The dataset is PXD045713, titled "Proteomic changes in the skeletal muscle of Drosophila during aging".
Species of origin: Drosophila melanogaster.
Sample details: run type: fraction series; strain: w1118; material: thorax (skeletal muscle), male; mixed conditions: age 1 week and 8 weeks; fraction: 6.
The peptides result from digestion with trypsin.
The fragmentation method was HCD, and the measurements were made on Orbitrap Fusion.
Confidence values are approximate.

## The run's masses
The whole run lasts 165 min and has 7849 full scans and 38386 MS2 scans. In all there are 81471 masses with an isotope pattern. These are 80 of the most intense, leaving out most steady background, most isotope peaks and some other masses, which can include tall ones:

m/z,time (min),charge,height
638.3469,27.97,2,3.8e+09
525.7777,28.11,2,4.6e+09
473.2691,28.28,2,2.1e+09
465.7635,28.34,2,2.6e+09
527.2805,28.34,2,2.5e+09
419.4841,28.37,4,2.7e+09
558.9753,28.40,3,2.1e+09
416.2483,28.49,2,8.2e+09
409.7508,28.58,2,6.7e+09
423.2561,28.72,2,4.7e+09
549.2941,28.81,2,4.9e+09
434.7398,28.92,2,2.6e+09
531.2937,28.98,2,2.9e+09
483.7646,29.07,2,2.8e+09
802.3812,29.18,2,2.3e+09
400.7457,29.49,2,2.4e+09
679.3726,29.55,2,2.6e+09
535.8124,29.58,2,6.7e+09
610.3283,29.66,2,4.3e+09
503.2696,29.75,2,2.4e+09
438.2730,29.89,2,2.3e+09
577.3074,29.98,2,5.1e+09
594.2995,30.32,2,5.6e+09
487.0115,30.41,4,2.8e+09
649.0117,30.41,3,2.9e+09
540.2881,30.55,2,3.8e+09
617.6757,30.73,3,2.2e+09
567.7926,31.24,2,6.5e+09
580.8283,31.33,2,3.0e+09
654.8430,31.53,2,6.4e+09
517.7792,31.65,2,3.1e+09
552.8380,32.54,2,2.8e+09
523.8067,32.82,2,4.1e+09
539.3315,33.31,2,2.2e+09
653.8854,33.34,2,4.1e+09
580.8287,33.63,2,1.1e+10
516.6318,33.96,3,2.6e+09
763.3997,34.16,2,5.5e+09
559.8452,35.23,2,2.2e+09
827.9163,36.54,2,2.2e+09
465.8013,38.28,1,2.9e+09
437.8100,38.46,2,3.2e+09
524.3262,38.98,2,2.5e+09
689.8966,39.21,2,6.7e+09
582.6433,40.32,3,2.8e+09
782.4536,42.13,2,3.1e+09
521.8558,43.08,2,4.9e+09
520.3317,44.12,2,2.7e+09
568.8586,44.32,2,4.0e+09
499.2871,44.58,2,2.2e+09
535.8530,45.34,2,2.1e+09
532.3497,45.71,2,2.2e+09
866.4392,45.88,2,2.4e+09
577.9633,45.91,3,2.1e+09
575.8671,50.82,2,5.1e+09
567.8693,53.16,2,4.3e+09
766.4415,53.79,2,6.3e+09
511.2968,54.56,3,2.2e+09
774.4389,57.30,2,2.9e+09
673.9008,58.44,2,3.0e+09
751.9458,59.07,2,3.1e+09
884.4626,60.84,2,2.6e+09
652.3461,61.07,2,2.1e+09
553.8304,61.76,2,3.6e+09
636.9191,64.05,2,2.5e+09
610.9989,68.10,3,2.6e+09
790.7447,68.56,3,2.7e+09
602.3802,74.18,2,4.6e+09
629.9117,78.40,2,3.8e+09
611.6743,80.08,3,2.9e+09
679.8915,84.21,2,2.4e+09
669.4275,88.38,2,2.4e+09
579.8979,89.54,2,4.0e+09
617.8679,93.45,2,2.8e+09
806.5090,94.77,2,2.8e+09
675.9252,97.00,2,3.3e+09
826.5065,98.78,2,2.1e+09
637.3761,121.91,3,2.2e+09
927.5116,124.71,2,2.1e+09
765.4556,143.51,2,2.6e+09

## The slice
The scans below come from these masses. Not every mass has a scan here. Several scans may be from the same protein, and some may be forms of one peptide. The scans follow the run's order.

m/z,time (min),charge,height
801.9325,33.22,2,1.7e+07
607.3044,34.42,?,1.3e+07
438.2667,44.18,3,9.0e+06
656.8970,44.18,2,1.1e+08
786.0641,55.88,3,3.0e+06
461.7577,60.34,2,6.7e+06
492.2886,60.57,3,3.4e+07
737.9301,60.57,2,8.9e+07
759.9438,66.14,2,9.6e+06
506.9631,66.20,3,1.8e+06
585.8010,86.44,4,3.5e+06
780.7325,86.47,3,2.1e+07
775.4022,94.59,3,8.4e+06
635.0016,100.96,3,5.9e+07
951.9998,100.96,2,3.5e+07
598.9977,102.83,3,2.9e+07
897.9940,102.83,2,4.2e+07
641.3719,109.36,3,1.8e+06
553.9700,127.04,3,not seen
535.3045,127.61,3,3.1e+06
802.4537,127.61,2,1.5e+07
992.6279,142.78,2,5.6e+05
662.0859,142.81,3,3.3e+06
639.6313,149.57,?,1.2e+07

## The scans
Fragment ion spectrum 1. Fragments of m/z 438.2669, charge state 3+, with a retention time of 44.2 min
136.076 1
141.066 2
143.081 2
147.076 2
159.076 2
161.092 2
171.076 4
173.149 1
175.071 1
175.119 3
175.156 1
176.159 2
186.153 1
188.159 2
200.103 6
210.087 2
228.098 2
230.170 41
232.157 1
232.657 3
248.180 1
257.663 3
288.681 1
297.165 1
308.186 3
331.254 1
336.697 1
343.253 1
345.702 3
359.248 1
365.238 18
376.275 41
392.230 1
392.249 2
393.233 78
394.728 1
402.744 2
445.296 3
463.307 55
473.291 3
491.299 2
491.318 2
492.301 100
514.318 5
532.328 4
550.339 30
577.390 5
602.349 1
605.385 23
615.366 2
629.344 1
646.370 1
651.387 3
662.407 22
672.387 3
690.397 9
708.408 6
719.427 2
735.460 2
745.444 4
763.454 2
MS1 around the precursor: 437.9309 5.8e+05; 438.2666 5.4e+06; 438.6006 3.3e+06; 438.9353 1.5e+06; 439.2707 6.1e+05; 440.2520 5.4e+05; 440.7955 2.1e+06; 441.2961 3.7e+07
First choice: (tmt)-YVIGTSSK(tmt)
Estimated probability: 99%
Peaks accounted for:
136.076 1 Imm-Y
141.066 2 GT-H2O internal
143.081 2 ?
147.076 2 SS-CO internal
159.076 2 GT internal
161.092 2 ?
171.076 4 ?
173.149 1 ?
175.071 1 SS internal
175.119 3 ?
175.156 1 ?
176.159 2 ?
186.153 1 ?
188.159 2 ?
200.103 6 ?
210.087 2 ?
228.098 2 ?
230.170 41 cleaved tag
232.157 1 y2^2+
232.657 3 ?
248.180 1 ?
257.663 3 ?
288.681 1 ?
297.165 1 ?
308.186 3 ?
331.254 1 ?
336.697 1 ?
343.253 1 ?
345.702 3 y5-H2O^2+
359.248 1 y1-NH3
365.238 18 a1
376.275 41 y1
392.230 1 ?
392.249 2 ?
393.233 78 b1
394.728 1 ?
402.744 2 ?
445.296 3 y2-H2O
463.307 55 y2
473.291 3 ?
491.299 2 ?
491.318 2 ?
492.301 100 b2
514.318 5 ?
532.328 4 y3-H2O
550.339 30 y3
577.390 5 a3
602.349 1 ?
605.385 23 b3
615.366 2 ?
629.344 1 ?
646.370 1 ?
651.387 3 y4
662.407 22 b4
672.387 3 ?
690.397 9 y5-H2O
708.408 6 y5
719.427 2 ?
735.460 2 a5
745.444 4 b5-H2O
763.454 2 b5

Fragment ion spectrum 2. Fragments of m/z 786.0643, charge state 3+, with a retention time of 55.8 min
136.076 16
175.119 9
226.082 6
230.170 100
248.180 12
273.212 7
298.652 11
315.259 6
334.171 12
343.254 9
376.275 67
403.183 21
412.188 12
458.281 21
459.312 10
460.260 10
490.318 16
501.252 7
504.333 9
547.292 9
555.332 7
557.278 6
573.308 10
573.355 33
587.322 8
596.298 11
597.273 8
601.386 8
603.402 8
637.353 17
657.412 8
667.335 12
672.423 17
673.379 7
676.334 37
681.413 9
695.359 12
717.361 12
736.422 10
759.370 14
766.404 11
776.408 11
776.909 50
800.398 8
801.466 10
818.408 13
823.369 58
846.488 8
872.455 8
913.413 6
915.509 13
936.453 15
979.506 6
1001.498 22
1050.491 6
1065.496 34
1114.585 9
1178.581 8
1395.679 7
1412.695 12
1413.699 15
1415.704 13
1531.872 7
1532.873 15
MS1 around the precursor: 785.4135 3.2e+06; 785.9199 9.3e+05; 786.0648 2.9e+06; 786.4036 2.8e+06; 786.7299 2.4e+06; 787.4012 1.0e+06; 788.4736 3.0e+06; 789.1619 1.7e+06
First choice: (tmt)-TESEM(ox)IELAQNEVNM(ox)K(tmt)
Estimated probability: 98%
Peaks accounted for:
136.076 16 ?
175.119 9 ?
226.082 6 ?
230.170 100 cleaved tag
248.180 12 ?
273.212 7 ?
298.652 11 ?
315.259 6 ?
334.171 12 ?
343.254 9 ?
376.275 67 y1
403.183 21 ?
412.188 12 ?
458.281 21 ?
459.312 10 y2-CH4SO
460.260 10 b2
490.318 16 ?
501.252 7 ?
504.333 9 ?
547.292 9 b3
555.332 7 ?
557.278 6 ?
573.308 10 ?
573.355 33 y3-CH4SO
587.322 8 ?
596.298 11 ?
597.273 8 ?
601.386 8 ?
603.402 8 ?
637.353 17 y3
657.412 8 ?
667.335 12 ?
672.423 17 y4-CH4SO
673.379 7 ?
676.334 37 b4
681.413 9 ?
695.359 12 ?
717.361 12 ?
736.422 10 y4
759.370 14 b5-CH4SO
766.404 11 ?
776.408 11 ?
776.909 50 ?
800.398 8 ?
801.466 10 y5-CH4SO
818.408 13 ?
823.369 58 b5
846.488 8 ?
872.455 8 b6-CH4SO
913.413 6 ?
915.509 13 y6-CH4SO
936.453 15 b6
979.506 6 y6
1001.498 22 b7-CH4SO
1050.491 6 ?
1065.496 34 b7
1114.585 9 b8-CH4SO
1178.581 8 b8
1395.679 7 ?
1412.695 12 ?
1413.699 15 ?
1415.704 13 ?
1531.872 7 ?
1532.873 15 ?

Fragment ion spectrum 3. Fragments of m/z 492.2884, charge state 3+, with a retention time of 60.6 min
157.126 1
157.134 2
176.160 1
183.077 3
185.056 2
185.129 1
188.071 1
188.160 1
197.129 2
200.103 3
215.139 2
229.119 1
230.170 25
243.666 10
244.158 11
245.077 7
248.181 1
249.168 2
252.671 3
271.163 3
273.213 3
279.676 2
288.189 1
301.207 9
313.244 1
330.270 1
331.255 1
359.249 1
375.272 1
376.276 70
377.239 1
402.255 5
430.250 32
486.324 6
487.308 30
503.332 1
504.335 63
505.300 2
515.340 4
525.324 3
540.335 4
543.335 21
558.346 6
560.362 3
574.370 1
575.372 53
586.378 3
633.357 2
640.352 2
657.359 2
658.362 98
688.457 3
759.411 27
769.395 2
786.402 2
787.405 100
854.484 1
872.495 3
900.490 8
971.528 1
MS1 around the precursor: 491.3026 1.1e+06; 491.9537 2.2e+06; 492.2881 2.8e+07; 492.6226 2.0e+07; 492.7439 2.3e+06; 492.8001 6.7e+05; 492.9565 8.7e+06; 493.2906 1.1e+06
First choice: (tmt)-AELDELAQK(tmt)
Estimated probability: 99%
Peaks accounted for:
157.126 1 ?
157.134 2 LA-CO internal
176.160 1 ?
183.077 3 ?
185.056 2 ?
185.129 1 LA internal
188.071 1 ?
188.160 1 ?
197.129 2 ?
200.103 3 AQ internal
215.139 2 ?
229.119 1 LD internal
230.170 25 cleaved tag
243.666 10 ?
244.158 11 y2-NH3^2+
245.077 7 DE internal
248.181 1 ?
249.168 2 ?
252.671 3 y2^2+
271.163 3 ?
273.213 3 a1
279.676 2 y3-NH3^2+
288.189 1 y3^2+
301.207 9 b1
313.244 1 ?
330.270 1 ?
331.255 1 ?
359.249 1 y1-NH3
375.272 1 ?
376.276 70 y1
377.239 1 ?
402.255 5 a2
430.250 32 b2
486.324 6 y2-H2O
487.308 30 y2-NH3
503.332 1 ?
504.335 63 y2
505.300 2 ?
515.340 4 a3
525.324 3 b3-H2O
540.335 4 ?
543.335 21 b3
558.346 6 y3-NH3
560.362 3 ?
574.370 1 ?
575.372 53 y3
586.378 3 ?
633.357 2 ?
640.352 2 b4-H2O
657.359 2 ?
658.362 98 b4
688.457 3 y4
759.411 27 a5
769.395 2 b5-H2O
786.402 2 ?
787.405 100 b5
854.484 1 ?
872.495 3 a6
900.490 8 b6
971.528 1 b7

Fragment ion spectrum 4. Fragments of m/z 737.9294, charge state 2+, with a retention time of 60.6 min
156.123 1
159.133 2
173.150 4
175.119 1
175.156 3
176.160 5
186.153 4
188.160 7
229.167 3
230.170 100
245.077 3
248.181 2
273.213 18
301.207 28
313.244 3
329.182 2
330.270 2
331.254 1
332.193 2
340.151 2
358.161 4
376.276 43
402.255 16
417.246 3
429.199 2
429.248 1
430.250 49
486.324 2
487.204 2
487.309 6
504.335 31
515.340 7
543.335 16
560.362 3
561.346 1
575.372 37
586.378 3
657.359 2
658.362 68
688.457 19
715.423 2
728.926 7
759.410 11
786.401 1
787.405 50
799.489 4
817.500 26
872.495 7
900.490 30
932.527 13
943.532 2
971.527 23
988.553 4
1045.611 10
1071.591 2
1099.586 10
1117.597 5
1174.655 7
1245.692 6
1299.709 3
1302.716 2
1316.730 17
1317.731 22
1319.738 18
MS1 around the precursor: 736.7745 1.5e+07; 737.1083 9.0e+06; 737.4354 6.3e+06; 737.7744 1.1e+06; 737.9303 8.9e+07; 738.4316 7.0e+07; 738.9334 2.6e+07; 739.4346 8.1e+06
Same neutral mass as scan 3, at another charge and at about the same time. Shared peaks include that scan's b4, b5, b6, b7, y1, y2, y3 and y4.
First choice: (tmt)-AELDELAQK(tmt)
Estimated probability: 99%
Peaks accounted for:
156.123 1 ?
159.133 2 ?
173.150 4 ?
175.119 1 ?
175.156 3 ?
176.160 5 ?
186.153 4 ?
188.160 7 ?
229.167 3 ?
230.170 100 cleaved tag
245.077 3 DE internal
248.181 2 ?
273.213 18 a1
301.207 28 b1
313.244 3 ?
329.182 2 ?
330.270 2 ?
331.254 1 ?
332.193 2 ?
340.151 2 ELD-H2O internal
358.161 4 ELD internal
376.276 43 y1
402.255 16 a2
417.246 3 ?
429.199 2 DELA internal
429.248 1 ?
430.250 49 b2
486.324 2 y2-H2O
487.204 2 ELDE internal
487.309 6 y2-NH3
504.335 31 y2
515.340 7 a3
543.335 16 b3
560.362 3 ?
561.346 1 ?
575.372 37 y3
586.378 3 ?
657.359 2 ?
658.362 68 b4
688.457 19 y4
715.423 2 ?
728.926 7 precursor-H2O^2+
759.410 11 a5
786.401 1 ?
787.405 50 b5
799.489 4 y5-H2O
817.500 26 y5
872.495 7 a6
900.490 30 b6
932.527 13 y6
943.532 2 a7
971.527 23 b7
988.553 4 ?
1045.611 10 y7
1071.591 2 a8
1099.586 10 b8
1117.597 5 ?
1174.655 7 y8
1245.692 6 ?
1299.709 3 ?
1302.716 2 ?
1316.730 17 ?
1317.731 22 ?
1319.738 18 ?

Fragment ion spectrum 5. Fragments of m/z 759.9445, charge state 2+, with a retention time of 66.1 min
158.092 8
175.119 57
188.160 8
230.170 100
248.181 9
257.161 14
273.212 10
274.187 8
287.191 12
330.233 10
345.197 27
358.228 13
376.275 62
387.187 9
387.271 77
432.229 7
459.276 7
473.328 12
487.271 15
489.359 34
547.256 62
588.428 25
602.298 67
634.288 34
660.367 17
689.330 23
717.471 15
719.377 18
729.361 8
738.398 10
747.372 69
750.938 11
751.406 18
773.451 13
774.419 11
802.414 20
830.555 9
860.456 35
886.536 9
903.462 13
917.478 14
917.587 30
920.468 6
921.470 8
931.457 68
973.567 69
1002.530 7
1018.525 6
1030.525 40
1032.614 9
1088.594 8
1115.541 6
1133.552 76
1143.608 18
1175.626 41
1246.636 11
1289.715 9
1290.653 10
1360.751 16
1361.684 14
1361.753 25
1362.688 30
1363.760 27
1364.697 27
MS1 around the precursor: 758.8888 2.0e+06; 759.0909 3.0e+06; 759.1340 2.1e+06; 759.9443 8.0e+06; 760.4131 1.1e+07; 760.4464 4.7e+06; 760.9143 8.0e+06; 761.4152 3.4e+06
First choice: (tmt)-GAEDSLEVLK(tmt)
Estimated probability: 99%
Peaks accounted for:
158.092 8 ?
175.119 57 ?
188.160 8 ?
230.170 100 cleaved tag
248.181 9 ?
257.161 14 ?
273.212 10 ?
274.187 8 ?
287.191 12 b1
330.233 10 a2
345.197 27 ?
358.228 13 b2
376.275 62 y1
387.187 9 ?
387.271 77 ?
432.229 7 ?
459.276 7 a3
473.328 12 ?
487.271 15 b3
489.359 34 y2
547.256 62 ?
588.428 25 y3
602.298 67 b4
634.288 34 ?
660.367 17 ?
689.330 23 b5
717.471 15 y4
719.377 18 ?
729.361 8 ?
738.398 10 ?
747.372 69 ?
750.938 11 precursor-H2O^2+
751.406 18 ?
773.451 13 ?
774.419 11 a6
802.414 20 b6
830.555 9 y5
860.456 35 ?
886.536 9 ?
903.462 13 a7
917.478 14 ?
917.587 30 y6
920.468 6 ?
921.470 8 ?
931.457 68 b7
973.567 69 ?
1002.530 7 a8
1018.525 6 ?
1030.525 40 b8
1032.614 9 y7
1088.594 8 ?
1115.541 6 ?
1133.552 76 ?
1143.608 18 b9
1175.626 41 ?
1246.636 11 ?
1289.715 9 ?
1290.653 10 ?
1360.751 16 ?
1361.684 14 ?
1361.753 25 ?
1362.688 30 ?
1363.760 27 ?
1364.697 27 ?
Apparently also in the isolation window: (tmt)-DSDSLLGTDIVR (2+), giving 175.119 [y1], 274.187 [y2], 387.271 [y3], 432.229 [b2], 547.256 [b3], 634.288 [b4], 660.367 [y6], 747.372 [b5], 773.451 [y7], 860.456 [b6], 886.536 [y8], 917.478 [b7], 973.567 [y9], 1018.525 [b8], 1088.594 [y10], 1133.552 [b9], 1175.626 [y11], 1246.636 [b10]

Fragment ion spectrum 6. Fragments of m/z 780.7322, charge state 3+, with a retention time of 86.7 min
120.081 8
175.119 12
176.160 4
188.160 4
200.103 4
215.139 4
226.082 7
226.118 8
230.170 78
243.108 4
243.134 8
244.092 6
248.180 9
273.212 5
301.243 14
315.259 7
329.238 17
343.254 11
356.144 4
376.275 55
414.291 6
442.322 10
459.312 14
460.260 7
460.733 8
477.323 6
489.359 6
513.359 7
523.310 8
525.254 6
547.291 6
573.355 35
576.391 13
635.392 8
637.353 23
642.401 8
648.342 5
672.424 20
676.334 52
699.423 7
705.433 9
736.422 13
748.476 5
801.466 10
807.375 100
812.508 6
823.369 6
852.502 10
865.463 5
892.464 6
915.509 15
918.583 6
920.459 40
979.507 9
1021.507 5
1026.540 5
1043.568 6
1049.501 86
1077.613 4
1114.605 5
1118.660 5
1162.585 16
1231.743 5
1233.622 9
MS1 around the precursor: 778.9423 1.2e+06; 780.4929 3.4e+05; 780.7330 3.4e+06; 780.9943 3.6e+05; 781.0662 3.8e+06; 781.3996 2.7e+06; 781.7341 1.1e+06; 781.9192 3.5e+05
Compared with scan 2, this peptide measures about 16.00 Da lighter. The peaks in common include scan 2's b2, b3, b4, y1, y3, y4 and y6. Shifted by that mass: that scan's b5 to 807.375, b6 to 920.459, b7 to 1049.501, b8 to 1162.585.
First choice: (tmt)-TESEMIELAQNEVNM(ox)K(tmt)
Estimated probability: 99%
Peaks accounted for:
120.081 8 ?
175.119 12 ?
176.160 4 ?
188.160 4 ?
200.103 4 AQ internal
215.139 4 IE-CO internal
226.082 7 NE-H2O internal
226.118 8 ?
230.170 78 cleaved tag
243.108 4 QN internal
243.134 8 IE internal
244.092 6 NE internal
248.180 9 ?
273.212 5 ?
301.243 14 ?
315.259 7 ?
329.238 17 ?
343.254 11 ?
356.144 4 ?
376.275 55 y1
414.291 6 ?
442.322 10 ?
459.312 14 y2-CH4SO
460.260 7 b2
460.733 8 ?
477.323 6 ?
489.359 6 ?
513.359 7 ?
523.310 8 y2
525.254 6 ?
547.291 6 b3
573.355 35 y3-CH4SO
576.391 13 ?
635.392 8 ?
637.353 23 y3
642.401 8 ?
648.342 5 a4
672.424 20 y4-CH4SO
676.334 52 b4
699.423 7 ?
705.433 9 ?
736.422 13 y4
748.476 5 ?
801.466 10 y5-CH4SO
807.375 100 b5
812.508 6 ?
823.369 6 ?
852.502 10 ?
865.463 5 y5
892.464 6 a6
915.509 15 y6-CH4SO
918.583 6 ?
920.459 40 b6
979.507 9 y6
1021.507 5 a7
1026.540 5 ?
1043.568 6 y7-CH4SO
1049.501 86 b7
1077.613 4 ?
1114.605 5 y8-CH4SO
1118.660 5 ?
1162.585 16 b8
1231.743 5 ?
1233.622 9 b9

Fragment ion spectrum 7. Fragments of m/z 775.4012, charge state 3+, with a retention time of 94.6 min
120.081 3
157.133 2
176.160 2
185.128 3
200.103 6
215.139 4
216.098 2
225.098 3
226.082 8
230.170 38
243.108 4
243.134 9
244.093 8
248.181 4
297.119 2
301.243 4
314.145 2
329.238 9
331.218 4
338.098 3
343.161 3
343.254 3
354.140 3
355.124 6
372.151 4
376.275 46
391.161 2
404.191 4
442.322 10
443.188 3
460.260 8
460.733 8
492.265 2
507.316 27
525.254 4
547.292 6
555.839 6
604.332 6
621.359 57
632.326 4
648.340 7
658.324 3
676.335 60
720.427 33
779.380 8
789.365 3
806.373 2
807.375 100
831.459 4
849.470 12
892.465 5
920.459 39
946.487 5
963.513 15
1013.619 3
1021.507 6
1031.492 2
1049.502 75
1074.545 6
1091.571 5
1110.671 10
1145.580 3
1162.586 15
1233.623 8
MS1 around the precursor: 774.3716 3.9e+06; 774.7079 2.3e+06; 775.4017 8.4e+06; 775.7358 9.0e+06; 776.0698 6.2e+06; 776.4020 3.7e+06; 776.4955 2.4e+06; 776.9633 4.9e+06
Relative to scan 6, the neutral mass is about 15.99 Da lighter. The peaks in common include scan 6's b3, b4, b5, b6, b7, b8, b9 and y1. Shifted by that mass: scan 6's y2 to 507.316, y3 to 621.359, y4 to 720.427, y5 to 849.470, y6 to 963.513.
First choice: (tmt)-TESEMIELAQNEVNMK(tmt)
Estimated probability: 99%
Peaks accounted for:
120.081 3 ?
157.133 2 LA-CO internal
176.160 2 ?
185.128 3 LA internal
200.103 6 AQ internal
215.139 4 IE-CO internal
216.098 2 NE-CO internal
225.098 3 ?
226.082 8 NE-H2O internal
230.170 38 cleaved tag
243.108 4 QN internal
243.134 9 IE internal
244.093 8 NE internal
248.181 4 ?
297.119 2 ?
301.243 4 ?
314.145 2 AQN internal
329.238 9 ?
331.218 4 b1
338.098 3 ?
343.161 3 NEV internal
343.254 3 ?
354.140 3 QNE-H2O internal
355.124 6 ?
372.151 4 QNE internal
376.275 46 y1
391.161 2 ?
404.191 4 ?
442.322 10 ?
443.188 3 AQNE internal
460.260 8 b2
460.733 8 ?
492.265 2 ?
507.316 27 y2
525.254 4 ?
547.292 6 b3
555.839 6 ?
604.332 6 y3-NH3
621.359 57 y3
632.326 4 ?
648.340 7 a4
658.324 3 b4-H2O
676.335 60 b4
720.427 33 y4
779.380 8 a5
789.365 3 b5-H2O
806.373 2 ?
807.375 100 b5
831.459 4 y5-H2O
849.470 12 y5
892.465 5 a6
920.459 39 b6
946.487 5 y6-NH3
963.513 15 y6
1013.619 3 ?
1021.507 6 a7
1031.492 2 b7-H2O
1049.502 75 b7
1074.545 6 y7-NH3
1091.571 5 y7
1110.671 10 ?
1145.580 3 y8-NH3
1162.586 15 b8
1233.623 8 b9

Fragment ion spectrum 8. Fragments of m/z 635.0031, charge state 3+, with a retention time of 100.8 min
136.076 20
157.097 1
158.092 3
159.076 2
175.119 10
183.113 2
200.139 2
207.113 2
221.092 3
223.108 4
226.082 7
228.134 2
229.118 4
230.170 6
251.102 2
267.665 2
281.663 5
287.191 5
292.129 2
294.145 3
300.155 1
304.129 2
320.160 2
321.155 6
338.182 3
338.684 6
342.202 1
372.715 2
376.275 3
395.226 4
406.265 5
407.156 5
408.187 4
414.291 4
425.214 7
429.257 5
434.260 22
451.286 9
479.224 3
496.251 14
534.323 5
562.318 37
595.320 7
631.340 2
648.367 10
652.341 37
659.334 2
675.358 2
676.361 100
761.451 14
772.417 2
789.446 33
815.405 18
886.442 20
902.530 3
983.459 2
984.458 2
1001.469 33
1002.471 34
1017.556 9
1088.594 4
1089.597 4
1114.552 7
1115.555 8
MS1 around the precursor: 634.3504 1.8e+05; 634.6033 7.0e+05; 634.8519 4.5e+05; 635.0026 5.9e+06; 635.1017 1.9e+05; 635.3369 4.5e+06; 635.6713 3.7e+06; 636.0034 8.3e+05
First choice: (tmt)-GFQNLIDAYGVASYR
Estimated probability: 99%
Peaks accounted for:
136.076 20 Imm-Y
157.097 1 GV internal
158.092 3 y1-NH3
159.076 2 AS internal
175.119 10 y1
183.113 2 ?
200.139 2 NL-CO internal
207.113 2 ?
221.092 3 YG internal
223.108 4 SY-CO internal
226.082 7 ?
228.134 2 NL internal
229.118 4 ID internal
230.170 6 cleaved tag
251.102 2 SY internal
267.665 2 ?
281.663 5 ?
287.191 5 b1
292.129 2 AYG internal
294.145 3 ?
300.155 1 IDA internal
304.129 2 ?
320.160 2 YGV internal
321.155 6 y2-NH3
338.182 3 y2
338.684 6 ?
342.202 1 LID internal
372.715 2 ?
376.275 3 ?
395.226 4 ?
406.265 5 a2
407.156 5 DAYG internal
408.187 4 y3-NH3
414.291 4 ?
425.214 7 y3
429.257 5 ?
434.260 22 b2
451.286 9 ?
479.224 3 y4-NH3
496.251 14 y4
534.323 5 a3
562.318 37 b3
595.320 7 y5
631.340 2 ?
648.367 10 a4
652.341 37 y6
659.334 2 b4-NH3
675.358 2 ?
676.361 100 b4
761.451 14 a5
772.417 2 b5-NH3
789.446 33 b5
815.405 18 y7
886.442 20 y8
902.530 3 b6
983.459 2 y9-H2O
984.458 2 y9-H2O isotope
1001.469 33 y9
1002.471 34 y9 isotope
1017.556 9 b7
1088.594 4 b8
1089.597 4 b8 isotope
1114.552 7 y10
1115.555 8 y10 isotope

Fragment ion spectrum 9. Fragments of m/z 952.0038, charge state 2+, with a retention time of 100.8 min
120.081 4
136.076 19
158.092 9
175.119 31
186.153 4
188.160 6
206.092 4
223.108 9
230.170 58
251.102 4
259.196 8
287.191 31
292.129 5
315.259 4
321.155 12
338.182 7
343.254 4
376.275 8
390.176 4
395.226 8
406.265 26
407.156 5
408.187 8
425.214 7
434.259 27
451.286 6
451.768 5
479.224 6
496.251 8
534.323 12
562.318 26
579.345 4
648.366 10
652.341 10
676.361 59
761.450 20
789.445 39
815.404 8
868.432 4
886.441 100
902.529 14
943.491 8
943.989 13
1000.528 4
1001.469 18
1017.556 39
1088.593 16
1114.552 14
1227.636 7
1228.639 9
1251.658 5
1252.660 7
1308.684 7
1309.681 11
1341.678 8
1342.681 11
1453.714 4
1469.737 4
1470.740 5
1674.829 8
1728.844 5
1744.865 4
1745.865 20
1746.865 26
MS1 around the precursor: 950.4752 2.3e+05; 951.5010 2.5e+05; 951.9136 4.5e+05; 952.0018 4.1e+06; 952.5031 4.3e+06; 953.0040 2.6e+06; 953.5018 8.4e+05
The same neutral mass as scan 8, at another charge and at about the same time. Recurring here: scan 8's y2, y3, y4, y6, y7, y8, y9 and y10.
First choice: (tmt)-GFQNLIDAYGVASYR
Estimated probability: 99%
Peaks accounted for:
120.081 4 Imm-F
136.076 19 Imm-Y
158.092 9 y1-NH3
175.119 31 y1
186.153 4 ?
188.160 6 ?
206.092 4 ?
223.108 9 SY-CO internal
230.170 58 cleaved tag
251.102 4 SY internal
259.196 8 a1
287.191 31 b1
292.129 5 AYG internal
315.259 4 ?
321.155 12 y2-NH3
338.182 7 y2
343.254 4 ?
376.275 8 ?
390.176 4 FQN internal
395.226 8 ?
406.265 26 a2
407.156 5 DAYG internal
408.187 8 y3-NH3
425.214 7 y3
434.259 27 b2
451.286 6 ?
451.768 5 ?
479.224 6 y4-NH3
496.251 8 y4
534.323 12 a3
562.318 26 b3
579.345 4 ?
648.366 10 a4
652.341 10 y6
676.361 59 b4
761.450 20 a5
789.445 39 b5
815.404 8 y7
868.432 4 y8-H2O
886.441 100 y8
902.529 14 b6
943.491 8 precursor-NH3^2+
943.989 13 precursor-NH3^2+ isotope
1000.528 4 b7-NH3
1001.469 18 y9
1017.556 39 b7
1088.593 16 b8
1114.552 14 y10
1227.636 7 y11
1228.639 9 y11 isotope
1251.658 5 b9
1252.660 7 b9 isotope
1308.684 7 b10
1309.681 11 ?
1341.678 8 y12
1342.681 11 y12 isotope
1453.714 4 ?
1469.737 4 y13
1470.740 5 y13 isotope
1674.829 8 ?
1728.844 5 ?
1744.865 4 ?
1745.865 20 ?
1746.865 26 ?

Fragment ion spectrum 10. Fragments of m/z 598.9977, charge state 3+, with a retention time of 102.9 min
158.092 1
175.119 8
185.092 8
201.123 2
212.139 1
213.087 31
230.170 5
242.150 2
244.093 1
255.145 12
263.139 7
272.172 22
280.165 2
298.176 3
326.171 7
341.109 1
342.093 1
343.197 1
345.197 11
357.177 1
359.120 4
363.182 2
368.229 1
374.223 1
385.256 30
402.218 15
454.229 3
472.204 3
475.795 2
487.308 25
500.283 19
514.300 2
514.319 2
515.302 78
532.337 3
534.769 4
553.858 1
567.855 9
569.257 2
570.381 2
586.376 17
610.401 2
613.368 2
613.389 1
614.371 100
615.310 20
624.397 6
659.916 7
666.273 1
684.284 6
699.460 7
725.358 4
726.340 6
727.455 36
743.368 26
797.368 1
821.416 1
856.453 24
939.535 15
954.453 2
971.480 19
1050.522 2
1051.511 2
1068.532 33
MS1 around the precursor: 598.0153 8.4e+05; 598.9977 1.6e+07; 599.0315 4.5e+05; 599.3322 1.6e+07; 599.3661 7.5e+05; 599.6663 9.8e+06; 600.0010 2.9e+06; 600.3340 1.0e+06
First choice: (tmt)-DGIVLPDIQDDIPR
Estimated probability: 99%
Peaks accounted for:
158.092 1 y1-NH3
175.119 8 y1
185.092 8 PD-CO internal
201.123 2 ?
212.139 1 ?
213.087 31 PD internal
230.170 5 cleaved tag
242.150 2 IQ internal
244.093 1 QD internal
255.145 12 y2-NH3
263.139 7 ?
272.172 22 y2
280.165 2 ?
298.176 3 ?
326.171 7 LPD internal
341.109 1 ?
342.093 1 ?
343.197 1 ?
345.197 11 b1
357.177 1 DIQ internal
359.120 4 QDD internal
363.182 2 y6-H2O^2+
368.229 1 y3-NH3
374.223 1 a2
385.256 30 y3
402.218 15 b2
454.229 3 PDIQ internal
472.204 3 DIQD internal
475.795 2 ?
487.308 25 a3
500.283 19 y4
514.300 2 ?
514.319 2 ?
515.302 78 b3
532.337 3 ?
534.769 4 y9^2+
553.858 1 ?
567.855 9 ?
569.257 2 PDIQD internal
570.381 2 ?
586.376 17 a4
610.401 2 ?
613.368 2 ?
613.389 1 ?
614.371 100 b4
615.310 20 y5
624.397 6 ?
659.916 7 ?
666.273 1 ?
684.284 6 PDIQDD internal
699.460 7 a5
725.358 4 y6-H2O
726.340 6 y6-NH3
727.455 36 b5
743.368 26 y6
797.368 1 ?
821.416 1 ?
856.453 24 y7
939.535 15 b7
954.453 2 y8-NH3
971.480 19 y8
1050.522 2 y9-H2O
1051.511 2 y9-NH3
1068.532 33 y9

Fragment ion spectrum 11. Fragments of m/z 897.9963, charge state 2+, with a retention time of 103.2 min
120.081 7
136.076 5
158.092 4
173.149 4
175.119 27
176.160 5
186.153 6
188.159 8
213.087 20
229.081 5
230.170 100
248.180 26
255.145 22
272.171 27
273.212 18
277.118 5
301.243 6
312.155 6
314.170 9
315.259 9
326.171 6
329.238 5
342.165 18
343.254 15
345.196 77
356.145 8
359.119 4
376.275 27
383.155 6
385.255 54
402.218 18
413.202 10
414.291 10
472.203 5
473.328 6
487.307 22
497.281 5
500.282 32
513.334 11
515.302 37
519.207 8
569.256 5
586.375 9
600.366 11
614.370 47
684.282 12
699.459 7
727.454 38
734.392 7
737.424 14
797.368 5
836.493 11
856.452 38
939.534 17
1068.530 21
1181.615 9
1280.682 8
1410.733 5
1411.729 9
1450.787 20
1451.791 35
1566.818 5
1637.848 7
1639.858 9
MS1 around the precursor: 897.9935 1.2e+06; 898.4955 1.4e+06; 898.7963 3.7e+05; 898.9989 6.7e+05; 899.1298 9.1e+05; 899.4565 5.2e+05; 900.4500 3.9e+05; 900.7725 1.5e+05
Same neutral mass as scan 10, at another charge and at about the same time. Recurring here: scan 10's b5, b7, y1, y2, y3, y4, y7 and y9.
First choice: (tmt)-DGIVLPDIQDDIPR
Estimated probability: 99%
Peaks accounted for:
120.081 7 ?
136.076 5 ?
158.092 4 y1-NH3
173.149 4 ?
175.119 27 y1
176.160 5 ?
186.153 6 ?
188.159 8 ?
213.087 20 PD internal
229.081 5 ?
230.170 100 cleaved tag
248.180 26 ?
255.145 22 y2-NH3
272.171 27 y2
273.212 18 ?
277.118 5 ?
301.243 6 ?
312.155 6 ?
314.170 9 ?
315.259 9 ?
326.171 6 LPD internal
329.238 5 ?
342.165 18 ?
343.254 15 ?
345.196 77 b1
356.145 8 ?
359.119 4 QDD internal
376.275 27 ?
383.155 6 ?
385.255 54 y3
402.218 18 b2
413.202 10 ?
414.291 10 ?
472.203 5 DIQD internal
473.328 6 ?
487.307 22 a3
497.281 5 ?
500.282 32 y4
513.334 11 ?
515.302 37 b3
519.207 8 ?
569.256 5 PDIQD internal
586.375 9 a4
600.366 11 ?
614.370 47 b4
684.282 12 PDIQDD internal
699.459 7 a5
727.454 38 b5
734.392 7 ?
737.424 14 ?
797.368 5 ?
836.493 11 ?
856.452 38 y7
939.534 17 b7
1068.530 21 y9
1181.615 9 y10
1280.682 8 y11
1410.733 5 b11
1411.729 9 ?
1450.787 20 y13
1451.791 35 y13 isotope
1566.818 5 ?
1637.848 7 ?
1639.858 9 ?

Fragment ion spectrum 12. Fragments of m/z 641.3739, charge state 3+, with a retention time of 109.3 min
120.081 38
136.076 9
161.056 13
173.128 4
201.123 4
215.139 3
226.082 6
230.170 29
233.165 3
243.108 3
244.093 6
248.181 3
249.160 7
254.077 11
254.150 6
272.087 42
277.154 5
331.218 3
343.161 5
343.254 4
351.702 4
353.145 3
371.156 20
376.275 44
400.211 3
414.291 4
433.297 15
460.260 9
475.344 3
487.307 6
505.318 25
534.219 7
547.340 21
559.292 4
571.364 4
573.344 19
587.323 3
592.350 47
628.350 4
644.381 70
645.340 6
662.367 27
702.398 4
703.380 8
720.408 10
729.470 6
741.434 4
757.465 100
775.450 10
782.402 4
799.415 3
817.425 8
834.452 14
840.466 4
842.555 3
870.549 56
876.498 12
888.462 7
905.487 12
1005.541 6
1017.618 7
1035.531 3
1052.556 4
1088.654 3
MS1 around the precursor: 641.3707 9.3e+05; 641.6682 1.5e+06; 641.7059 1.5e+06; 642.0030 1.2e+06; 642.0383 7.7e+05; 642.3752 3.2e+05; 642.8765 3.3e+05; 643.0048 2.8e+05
First choice: (tmt)-TELALLFANQSEK(tmt)
Estimated probability: 99%
Peaks accounted for:
120.081 38 Imm-F
136.076 9 ?
161.056 13 ?
173.128 4 ?
201.123 4 ?
215.139 3 ?
226.082 6 ?
230.170 29 cleaved tag
233.165 3 ?
243.108 3 NQ internal
244.093 6 ?
248.181 3 ?
249.160 7 ?
254.077 11 ?
254.150 6 ?
272.087 42 ?
277.154 5 ?
331.218 3 b1
343.161 5 ?
343.254 4 ?
351.702 4 y4-H2O^2+
353.145 3 ?
371.156 20 ?
376.275 44 y1
400.211 3 ?
414.291 4 ?
433.297 15 ?
460.260 9 b2
475.344 3 ?
487.307 6 y2-H2O
505.318 25 y2
534.219 7 ?
547.340 21 ?
559.292 4 ?
571.364 4 ?
573.344 19 b3
587.323 3 ?
592.350 47 y3
628.350 4 ?
644.381 70 b4
645.340 6 ?
662.367 27 ?
702.398 4 y4-H2O
703.380 8 y4-NH3
720.408 10 y4
729.470 6 a5
741.434 4 ?
757.465 100 b5
775.450 10 ?
782.402 4 ?
799.415 3 ?
817.425 8 y5-NH3
834.452 14 y5
840.466 4 ?
842.555 3 a6
870.549 56 b6
876.498 12 ?
888.462 7 y6-NH3
905.487 12 y6
1005.541 6 ?
1017.618 7 b7
1035.531 3 y7-NH3
1052.556 4 y7
1088.654 3 b8

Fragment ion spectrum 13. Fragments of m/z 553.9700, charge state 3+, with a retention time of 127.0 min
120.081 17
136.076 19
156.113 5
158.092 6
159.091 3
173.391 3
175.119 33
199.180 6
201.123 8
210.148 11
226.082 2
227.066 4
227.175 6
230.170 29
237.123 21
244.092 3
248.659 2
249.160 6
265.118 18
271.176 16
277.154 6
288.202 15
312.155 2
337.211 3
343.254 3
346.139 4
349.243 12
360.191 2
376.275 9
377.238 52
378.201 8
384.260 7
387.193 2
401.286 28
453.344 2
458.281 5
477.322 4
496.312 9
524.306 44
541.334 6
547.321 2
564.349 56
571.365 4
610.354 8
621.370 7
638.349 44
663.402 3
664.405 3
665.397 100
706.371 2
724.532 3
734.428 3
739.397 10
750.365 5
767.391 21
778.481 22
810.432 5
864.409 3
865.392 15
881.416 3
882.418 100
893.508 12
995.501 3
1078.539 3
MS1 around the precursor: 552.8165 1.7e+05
First choice: (tmt)-FFNEDITYLLR
Estimated probability: 99%
Peaks accounted for:
120.081 17 Imm-F
136.076 19 Imm-Y
156.113 5 ?
158.092 6 y1-NH3
159.091 3 ?
173.391 3 ?
175.119 33 y1
199.180 6 LL-CO internal
201.123 8 ?
210.148 11 ?
226.082 2 NE-H2O internal
227.066 4 ?
227.175 6 LL internal
230.170 29 cleaved tag
237.123 21 TY-CO internal
244.092 3 NE internal
248.659 2 ?
249.160 6 YL-CO internal
265.118 18 TY internal
271.176 16 y2-NH3
277.154 6 YL internal
288.202 15 y2
312.155 2 ?
337.211 3 ?
343.254 3 ?
346.139 4 ?
349.243 12 a1
360.191 2 ITY-H2O internal
376.275 9 ?
377.238 52 b1
378.201 8 ITY internal
384.260 7 y3-NH3
387.193 2 ?
401.286 28 y3
453.344 2 ?
458.281 5 ?
477.322 4 ?
496.312 9 a2
524.306 44 b2
541.334 6 ?
547.321 2 y4-NH3
564.349 56 y4
571.365 4 ?
610.354 8 a3
621.370 7 ?
638.349 44 b3
663.402 3 ?
664.405 3 ?
665.397 100 y5
706.371 2 ?
724.532 3 ?
734.428 3 ?
739.397 10 a4
750.365 5 b4-NH3
767.391 21 b4
778.481 22 y6
810.432 5 ?
864.409 3 b5-H2O
865.392 15 b5-NH3
881.416 3 ?
882.418 100 b5
893.508 12 y7
995.501 3 b6
1078.539 3 b7-H2O

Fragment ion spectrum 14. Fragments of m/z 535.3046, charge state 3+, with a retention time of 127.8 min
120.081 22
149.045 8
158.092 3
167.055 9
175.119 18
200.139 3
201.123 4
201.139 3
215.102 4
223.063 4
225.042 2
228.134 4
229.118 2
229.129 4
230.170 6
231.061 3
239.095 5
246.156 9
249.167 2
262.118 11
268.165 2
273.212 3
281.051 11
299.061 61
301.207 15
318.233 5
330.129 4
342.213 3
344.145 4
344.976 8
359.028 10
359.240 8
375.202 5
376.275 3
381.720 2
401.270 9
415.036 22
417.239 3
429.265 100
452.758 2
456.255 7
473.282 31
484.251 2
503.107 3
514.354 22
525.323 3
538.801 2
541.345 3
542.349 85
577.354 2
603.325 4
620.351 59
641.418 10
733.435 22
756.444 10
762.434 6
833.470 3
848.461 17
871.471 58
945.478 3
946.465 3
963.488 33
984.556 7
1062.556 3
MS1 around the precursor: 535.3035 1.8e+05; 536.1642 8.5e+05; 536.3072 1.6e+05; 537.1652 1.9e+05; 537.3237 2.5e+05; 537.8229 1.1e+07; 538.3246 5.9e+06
First choice: (tmt)-AQIVDDLFNLAR
Estimated probability: 99%
Peaks accounted for:
120.081 22 Imm-F
149.045 8 ?
158.092 3 y1-NH3
167.055 9 ?
175.119 18 y1
200.139 3 NL-CO internal
201.123 4 DL-CO internal
201.139 3 ?
215.102 4 VD internal
223.063 4 ?
225.042 2 ?
228.134 4 NL internal
229.118 2 DL internal
229.129 4 y2-NH3
230.170 6 cleaved tag
231.061 3 DD internal
239.095 5 ?
246.156 9 y2
249.167 2 ?
262.118 11 FN internal
268.165 2 ?
273.212 3 a1
281.051 11 ?
299.061 61 ?
301.207 15 b1
318.233 5 ?
330.129 4 VDD internal
342.213 3 y3-NH3
344.145 4 DDL internal
344.976 8 ?
359.028 10 ?
359.240 8 y3
375.202 5 LFN internal
376.275 3 ?
381.720 2 ?
401.270 9 a2
415.036 22 ?
417.239 3 ?
429.265 100 b2
452.758 2 ?
456.255 7 y4-NH3
473.282 31 y4
484.251 2 ?
503.107 3 ?
514.354 22 a3
525.323 3 b3-NH3
538.801 2 ?
541.345 3 ?
542.349 85 b3
577.354 2 ?
603.325 4 y5-NH3
620.351 59 y5
641.418 10 b4
733.435 22 y6
756.444 10 b5
762.434 6 ?
833.470 3 ?
848.461 17 y7
871.471 58 b6
945.478 3 y8-H2O
946.465 3 y8-NH3
963.488 33 y8
984.556 7 b7
1062.556 3 y9

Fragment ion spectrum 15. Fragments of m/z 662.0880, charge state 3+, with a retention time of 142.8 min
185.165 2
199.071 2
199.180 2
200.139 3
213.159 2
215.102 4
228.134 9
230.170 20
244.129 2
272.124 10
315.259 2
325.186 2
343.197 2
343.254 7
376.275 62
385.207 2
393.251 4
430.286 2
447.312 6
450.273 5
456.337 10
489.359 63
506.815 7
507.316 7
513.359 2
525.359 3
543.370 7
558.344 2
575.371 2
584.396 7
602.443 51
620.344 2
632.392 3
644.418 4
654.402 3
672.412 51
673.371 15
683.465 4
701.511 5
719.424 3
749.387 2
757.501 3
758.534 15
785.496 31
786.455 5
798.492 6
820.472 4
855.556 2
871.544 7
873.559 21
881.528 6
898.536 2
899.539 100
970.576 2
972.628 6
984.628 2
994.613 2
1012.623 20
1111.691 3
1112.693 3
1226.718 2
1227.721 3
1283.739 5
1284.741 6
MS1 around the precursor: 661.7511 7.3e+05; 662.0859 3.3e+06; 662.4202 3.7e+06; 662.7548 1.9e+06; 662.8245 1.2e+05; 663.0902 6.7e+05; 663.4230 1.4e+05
First choice: (tmt)-LLSELNIVDGVILK(tmt)
Estimated probability: 99%
Peaks accounted for:
185.165 2 IV-CO internal
199.071 2 ?
199.180 2 ?
200.139 3 LN-CO internal
213.159 2 IV internal
215.102 4 VD internal
228.134 9 LN internal
230.170 20 cleaved tag
244.129 2 ?
272.124 10 VDG internal
315.259 2 a1
325.186 2 ?
343.197 2 ?
343.254 7 b1
376.275 62 y1
385.207 2 IVDG internal
393.251 4 ?
430.286 2 ?
447.312 6 ?
450.273 5 ?
456.337 10 b2
489.359 63 y2
506.815 7 ?
507.316 7 ?
513.359 2 ?
525.359 3 b3-H2O
543.370 7 b3
558.344 2 ?
575.371 2 ?
584.396 7 ?
602.443 51 y3
620.344 2 ?
632.392 3 ?
644.418 4 a4
654.402 3 b4-H2O
672.412 51 b4
673.371 15 ?
683.465 4 ?
701.511 5 y4
719.424 3 ?
749.387 2 ?
757.501 3 a5
758.534 15 y5
785.496 31 b5
786.455 5 ?
798.492 6 ?
820.472 4 ?
855.556 2 y6-H2O
871.544 7 a6
873.559 21 y6
881.528 6 b6-H2O
898.536 2 ?
899.539 100 b6
970.576 2 ?
972.628 6 y7
984.628 2 a7
994.613 2 b7-H2O
1012.623 20 b7
1111.691 3 b8
1112.693 3 b8 isotope
1226.718 2 b9
1227.721 3 b9 isotope
1283.739 5 b10
1284.741 6 b10 isotope

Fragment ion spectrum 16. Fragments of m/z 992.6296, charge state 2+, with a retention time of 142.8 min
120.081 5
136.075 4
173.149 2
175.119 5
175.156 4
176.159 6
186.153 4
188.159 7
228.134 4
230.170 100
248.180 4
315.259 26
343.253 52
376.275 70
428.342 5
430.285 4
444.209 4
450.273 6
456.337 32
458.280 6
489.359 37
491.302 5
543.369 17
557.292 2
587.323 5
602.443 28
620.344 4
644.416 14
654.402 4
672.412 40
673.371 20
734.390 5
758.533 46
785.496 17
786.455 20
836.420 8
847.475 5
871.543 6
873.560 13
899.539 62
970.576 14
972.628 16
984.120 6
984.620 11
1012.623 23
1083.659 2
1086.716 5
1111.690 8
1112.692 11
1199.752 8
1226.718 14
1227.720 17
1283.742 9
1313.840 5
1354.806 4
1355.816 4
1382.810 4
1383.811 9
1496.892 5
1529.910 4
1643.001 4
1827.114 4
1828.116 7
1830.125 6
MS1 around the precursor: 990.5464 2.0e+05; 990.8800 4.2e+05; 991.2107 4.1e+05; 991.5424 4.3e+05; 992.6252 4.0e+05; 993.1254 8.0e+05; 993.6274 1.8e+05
The same neutral mass as scan 15, in a different charge state and at about the same time. The peaks in common include that scan's b9, b10, y1, y2, y3, y5, y6 and y7.
First choice: (tmt)-LLSELNIVDGVILK(tmt)
Estimated probability: 99%
Peaks accounted for:
120.081 5 ?
136.075 4 ?
173.149 2 ?
175.119 5 ?
175.156 4 ?
176.159 6 ?
186.153 4 ?
188.159 7 ?
228.134 4 LN internal
230.170 100 cleaved tag
248.180 4 ?
315.259 26 a1
343.253 52 b1
376.275 70 y1
428.342 5 a2
430.285 4 ?
444.209 4 SELN internal
450.273 6 ?
456.337 32 b2
458.280 6 ?
489.359 37 y2
491.302 5 ?
543.369 17 b3
557.292 2 ?
587.323 5 ?
602.443 28 y3
620.344 4 ?
644.416 14 a4
654.402 4 b4-H2O
672.412 40 b4
673.371 20 ?
734.390 5 ?
758.533 46 y5
785.496 17 b5
786.455 20 ?
836.420 8 ?
847.475 5 ?
871.543 6 a6
873.560 13 y6
899.539 62 b6
970.576 14 ?
972.628 16 y7
984.120 6 precursor-NH3^2+
984.620 11 precursor-NH3^2+ isotope
1012.623 23 b7
1083.659 2 ?
1086.716 5 ?
1111.690 8 b8
1112.692 11 b8 isotope
1199.752 8 y9
1226.718 14 b9
1227.720 17 b9 isotope
1283.742 9 b10
1313.840 5 ?
1354.806 4 a11
1355.816 4 a11 isotope
1382.810 4 b11
1383.811 9 ?
1496.892 5 ?
1529.910 4 ?
1643.001 4 ?
1827.114 4 ?
1828.116 7 ?
1830.125 6 ?

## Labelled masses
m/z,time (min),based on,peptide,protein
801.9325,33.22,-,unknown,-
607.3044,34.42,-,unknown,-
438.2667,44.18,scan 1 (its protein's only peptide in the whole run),(tmt)-YVIGTSSK(tmt),RpL6 (rests on one peptide)
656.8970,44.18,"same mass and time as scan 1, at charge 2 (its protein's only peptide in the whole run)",(tmt)-YVIGTSSK(tmt),RpL6 (rests on one peptide)
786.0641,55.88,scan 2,(tmt)-TESEM(ox)IELAQNEVNM(ox)K(tmt),Vha100-2
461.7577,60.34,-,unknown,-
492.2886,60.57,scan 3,(tmt)-AELDELAQK(tmt),NADH-cytochrome b5 reductase (X2JGK6)
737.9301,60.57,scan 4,(tmt)-AELDELAQK(tmt),NADH-cytochrome b5 reductase (X2JGK6)
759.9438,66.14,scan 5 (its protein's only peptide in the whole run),(tmt)-GAEDSLEVLK(tmt),Mi-2 (rests on one peptide)
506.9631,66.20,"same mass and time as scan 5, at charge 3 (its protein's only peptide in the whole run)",(tmt)-GAEDSLEVLK(tmt),Mi-2 (rests on one peptide)
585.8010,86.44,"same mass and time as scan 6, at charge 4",(tmt)-TESEMIELAQNEVNM(ox)K(tmt),Vha100-2
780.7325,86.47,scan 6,(tmt)-TESEMIELAQNEVNM(ox)K(tmt),Vha100-2
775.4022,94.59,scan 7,(tmt)-TESEMIELAQNEVNMK(tmt),Vha100-2
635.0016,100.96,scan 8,(tmt)-GFQNLIDAYGVASYR,Vha100-2
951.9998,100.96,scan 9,(tmt)-GFQNLIDAYGVASYR,Vha100-2
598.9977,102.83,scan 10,(tmt)-DGIVLPDIQDDIPR,Vha100-2
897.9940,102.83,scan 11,(tmt)-DGIVLPDIQDDIPR,Vha100-2
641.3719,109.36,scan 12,(tmt)-TELALLFANQSEK(tmt),NADH-cytochrome b5 reductase (X2JGK6)
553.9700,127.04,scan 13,(tmt)-FFNEDITYLLR,Uba2
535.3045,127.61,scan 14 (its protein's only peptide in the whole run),(tmt)-AQIVDDLFNLAR,Aminopeptidase (Q8IN25) (rests on one peptide)
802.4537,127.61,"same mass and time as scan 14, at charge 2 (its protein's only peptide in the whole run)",(tmt)-AQIVDDLFNLAR,Aminopeptidase (Q8IN25) (rests on one peptide)
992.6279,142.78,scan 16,(tmt)-LLSELNIVDGVILK(tmt),Uba2
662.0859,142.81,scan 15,(tmt)-LLSELNIVDGVILK(tmt),Uba2
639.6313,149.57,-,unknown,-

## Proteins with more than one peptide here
- Scans 2, 6, 7, 8, 9, 10 and 11: 3 peptides of V-type proton ATPase subunit a (Vha100-2, Q9VE75). These scans cover residues 75-88, 105-120 and 373-387 of its 834 residues.
- Scans 3, 4 and 12: 2 peptides of NADH-cytochrome b5 reductase (Dmel\CG5946, X2JGK6). These scans cover residues 217-229 and 235-243 of its 330 residues.
- Scans 13, 15 and 16: 2 peptides of SUMO-activating enzyme subunit (Uba2, Q7KJV6). These scans cover residues 278-288 and 519-532 of its 700 residues.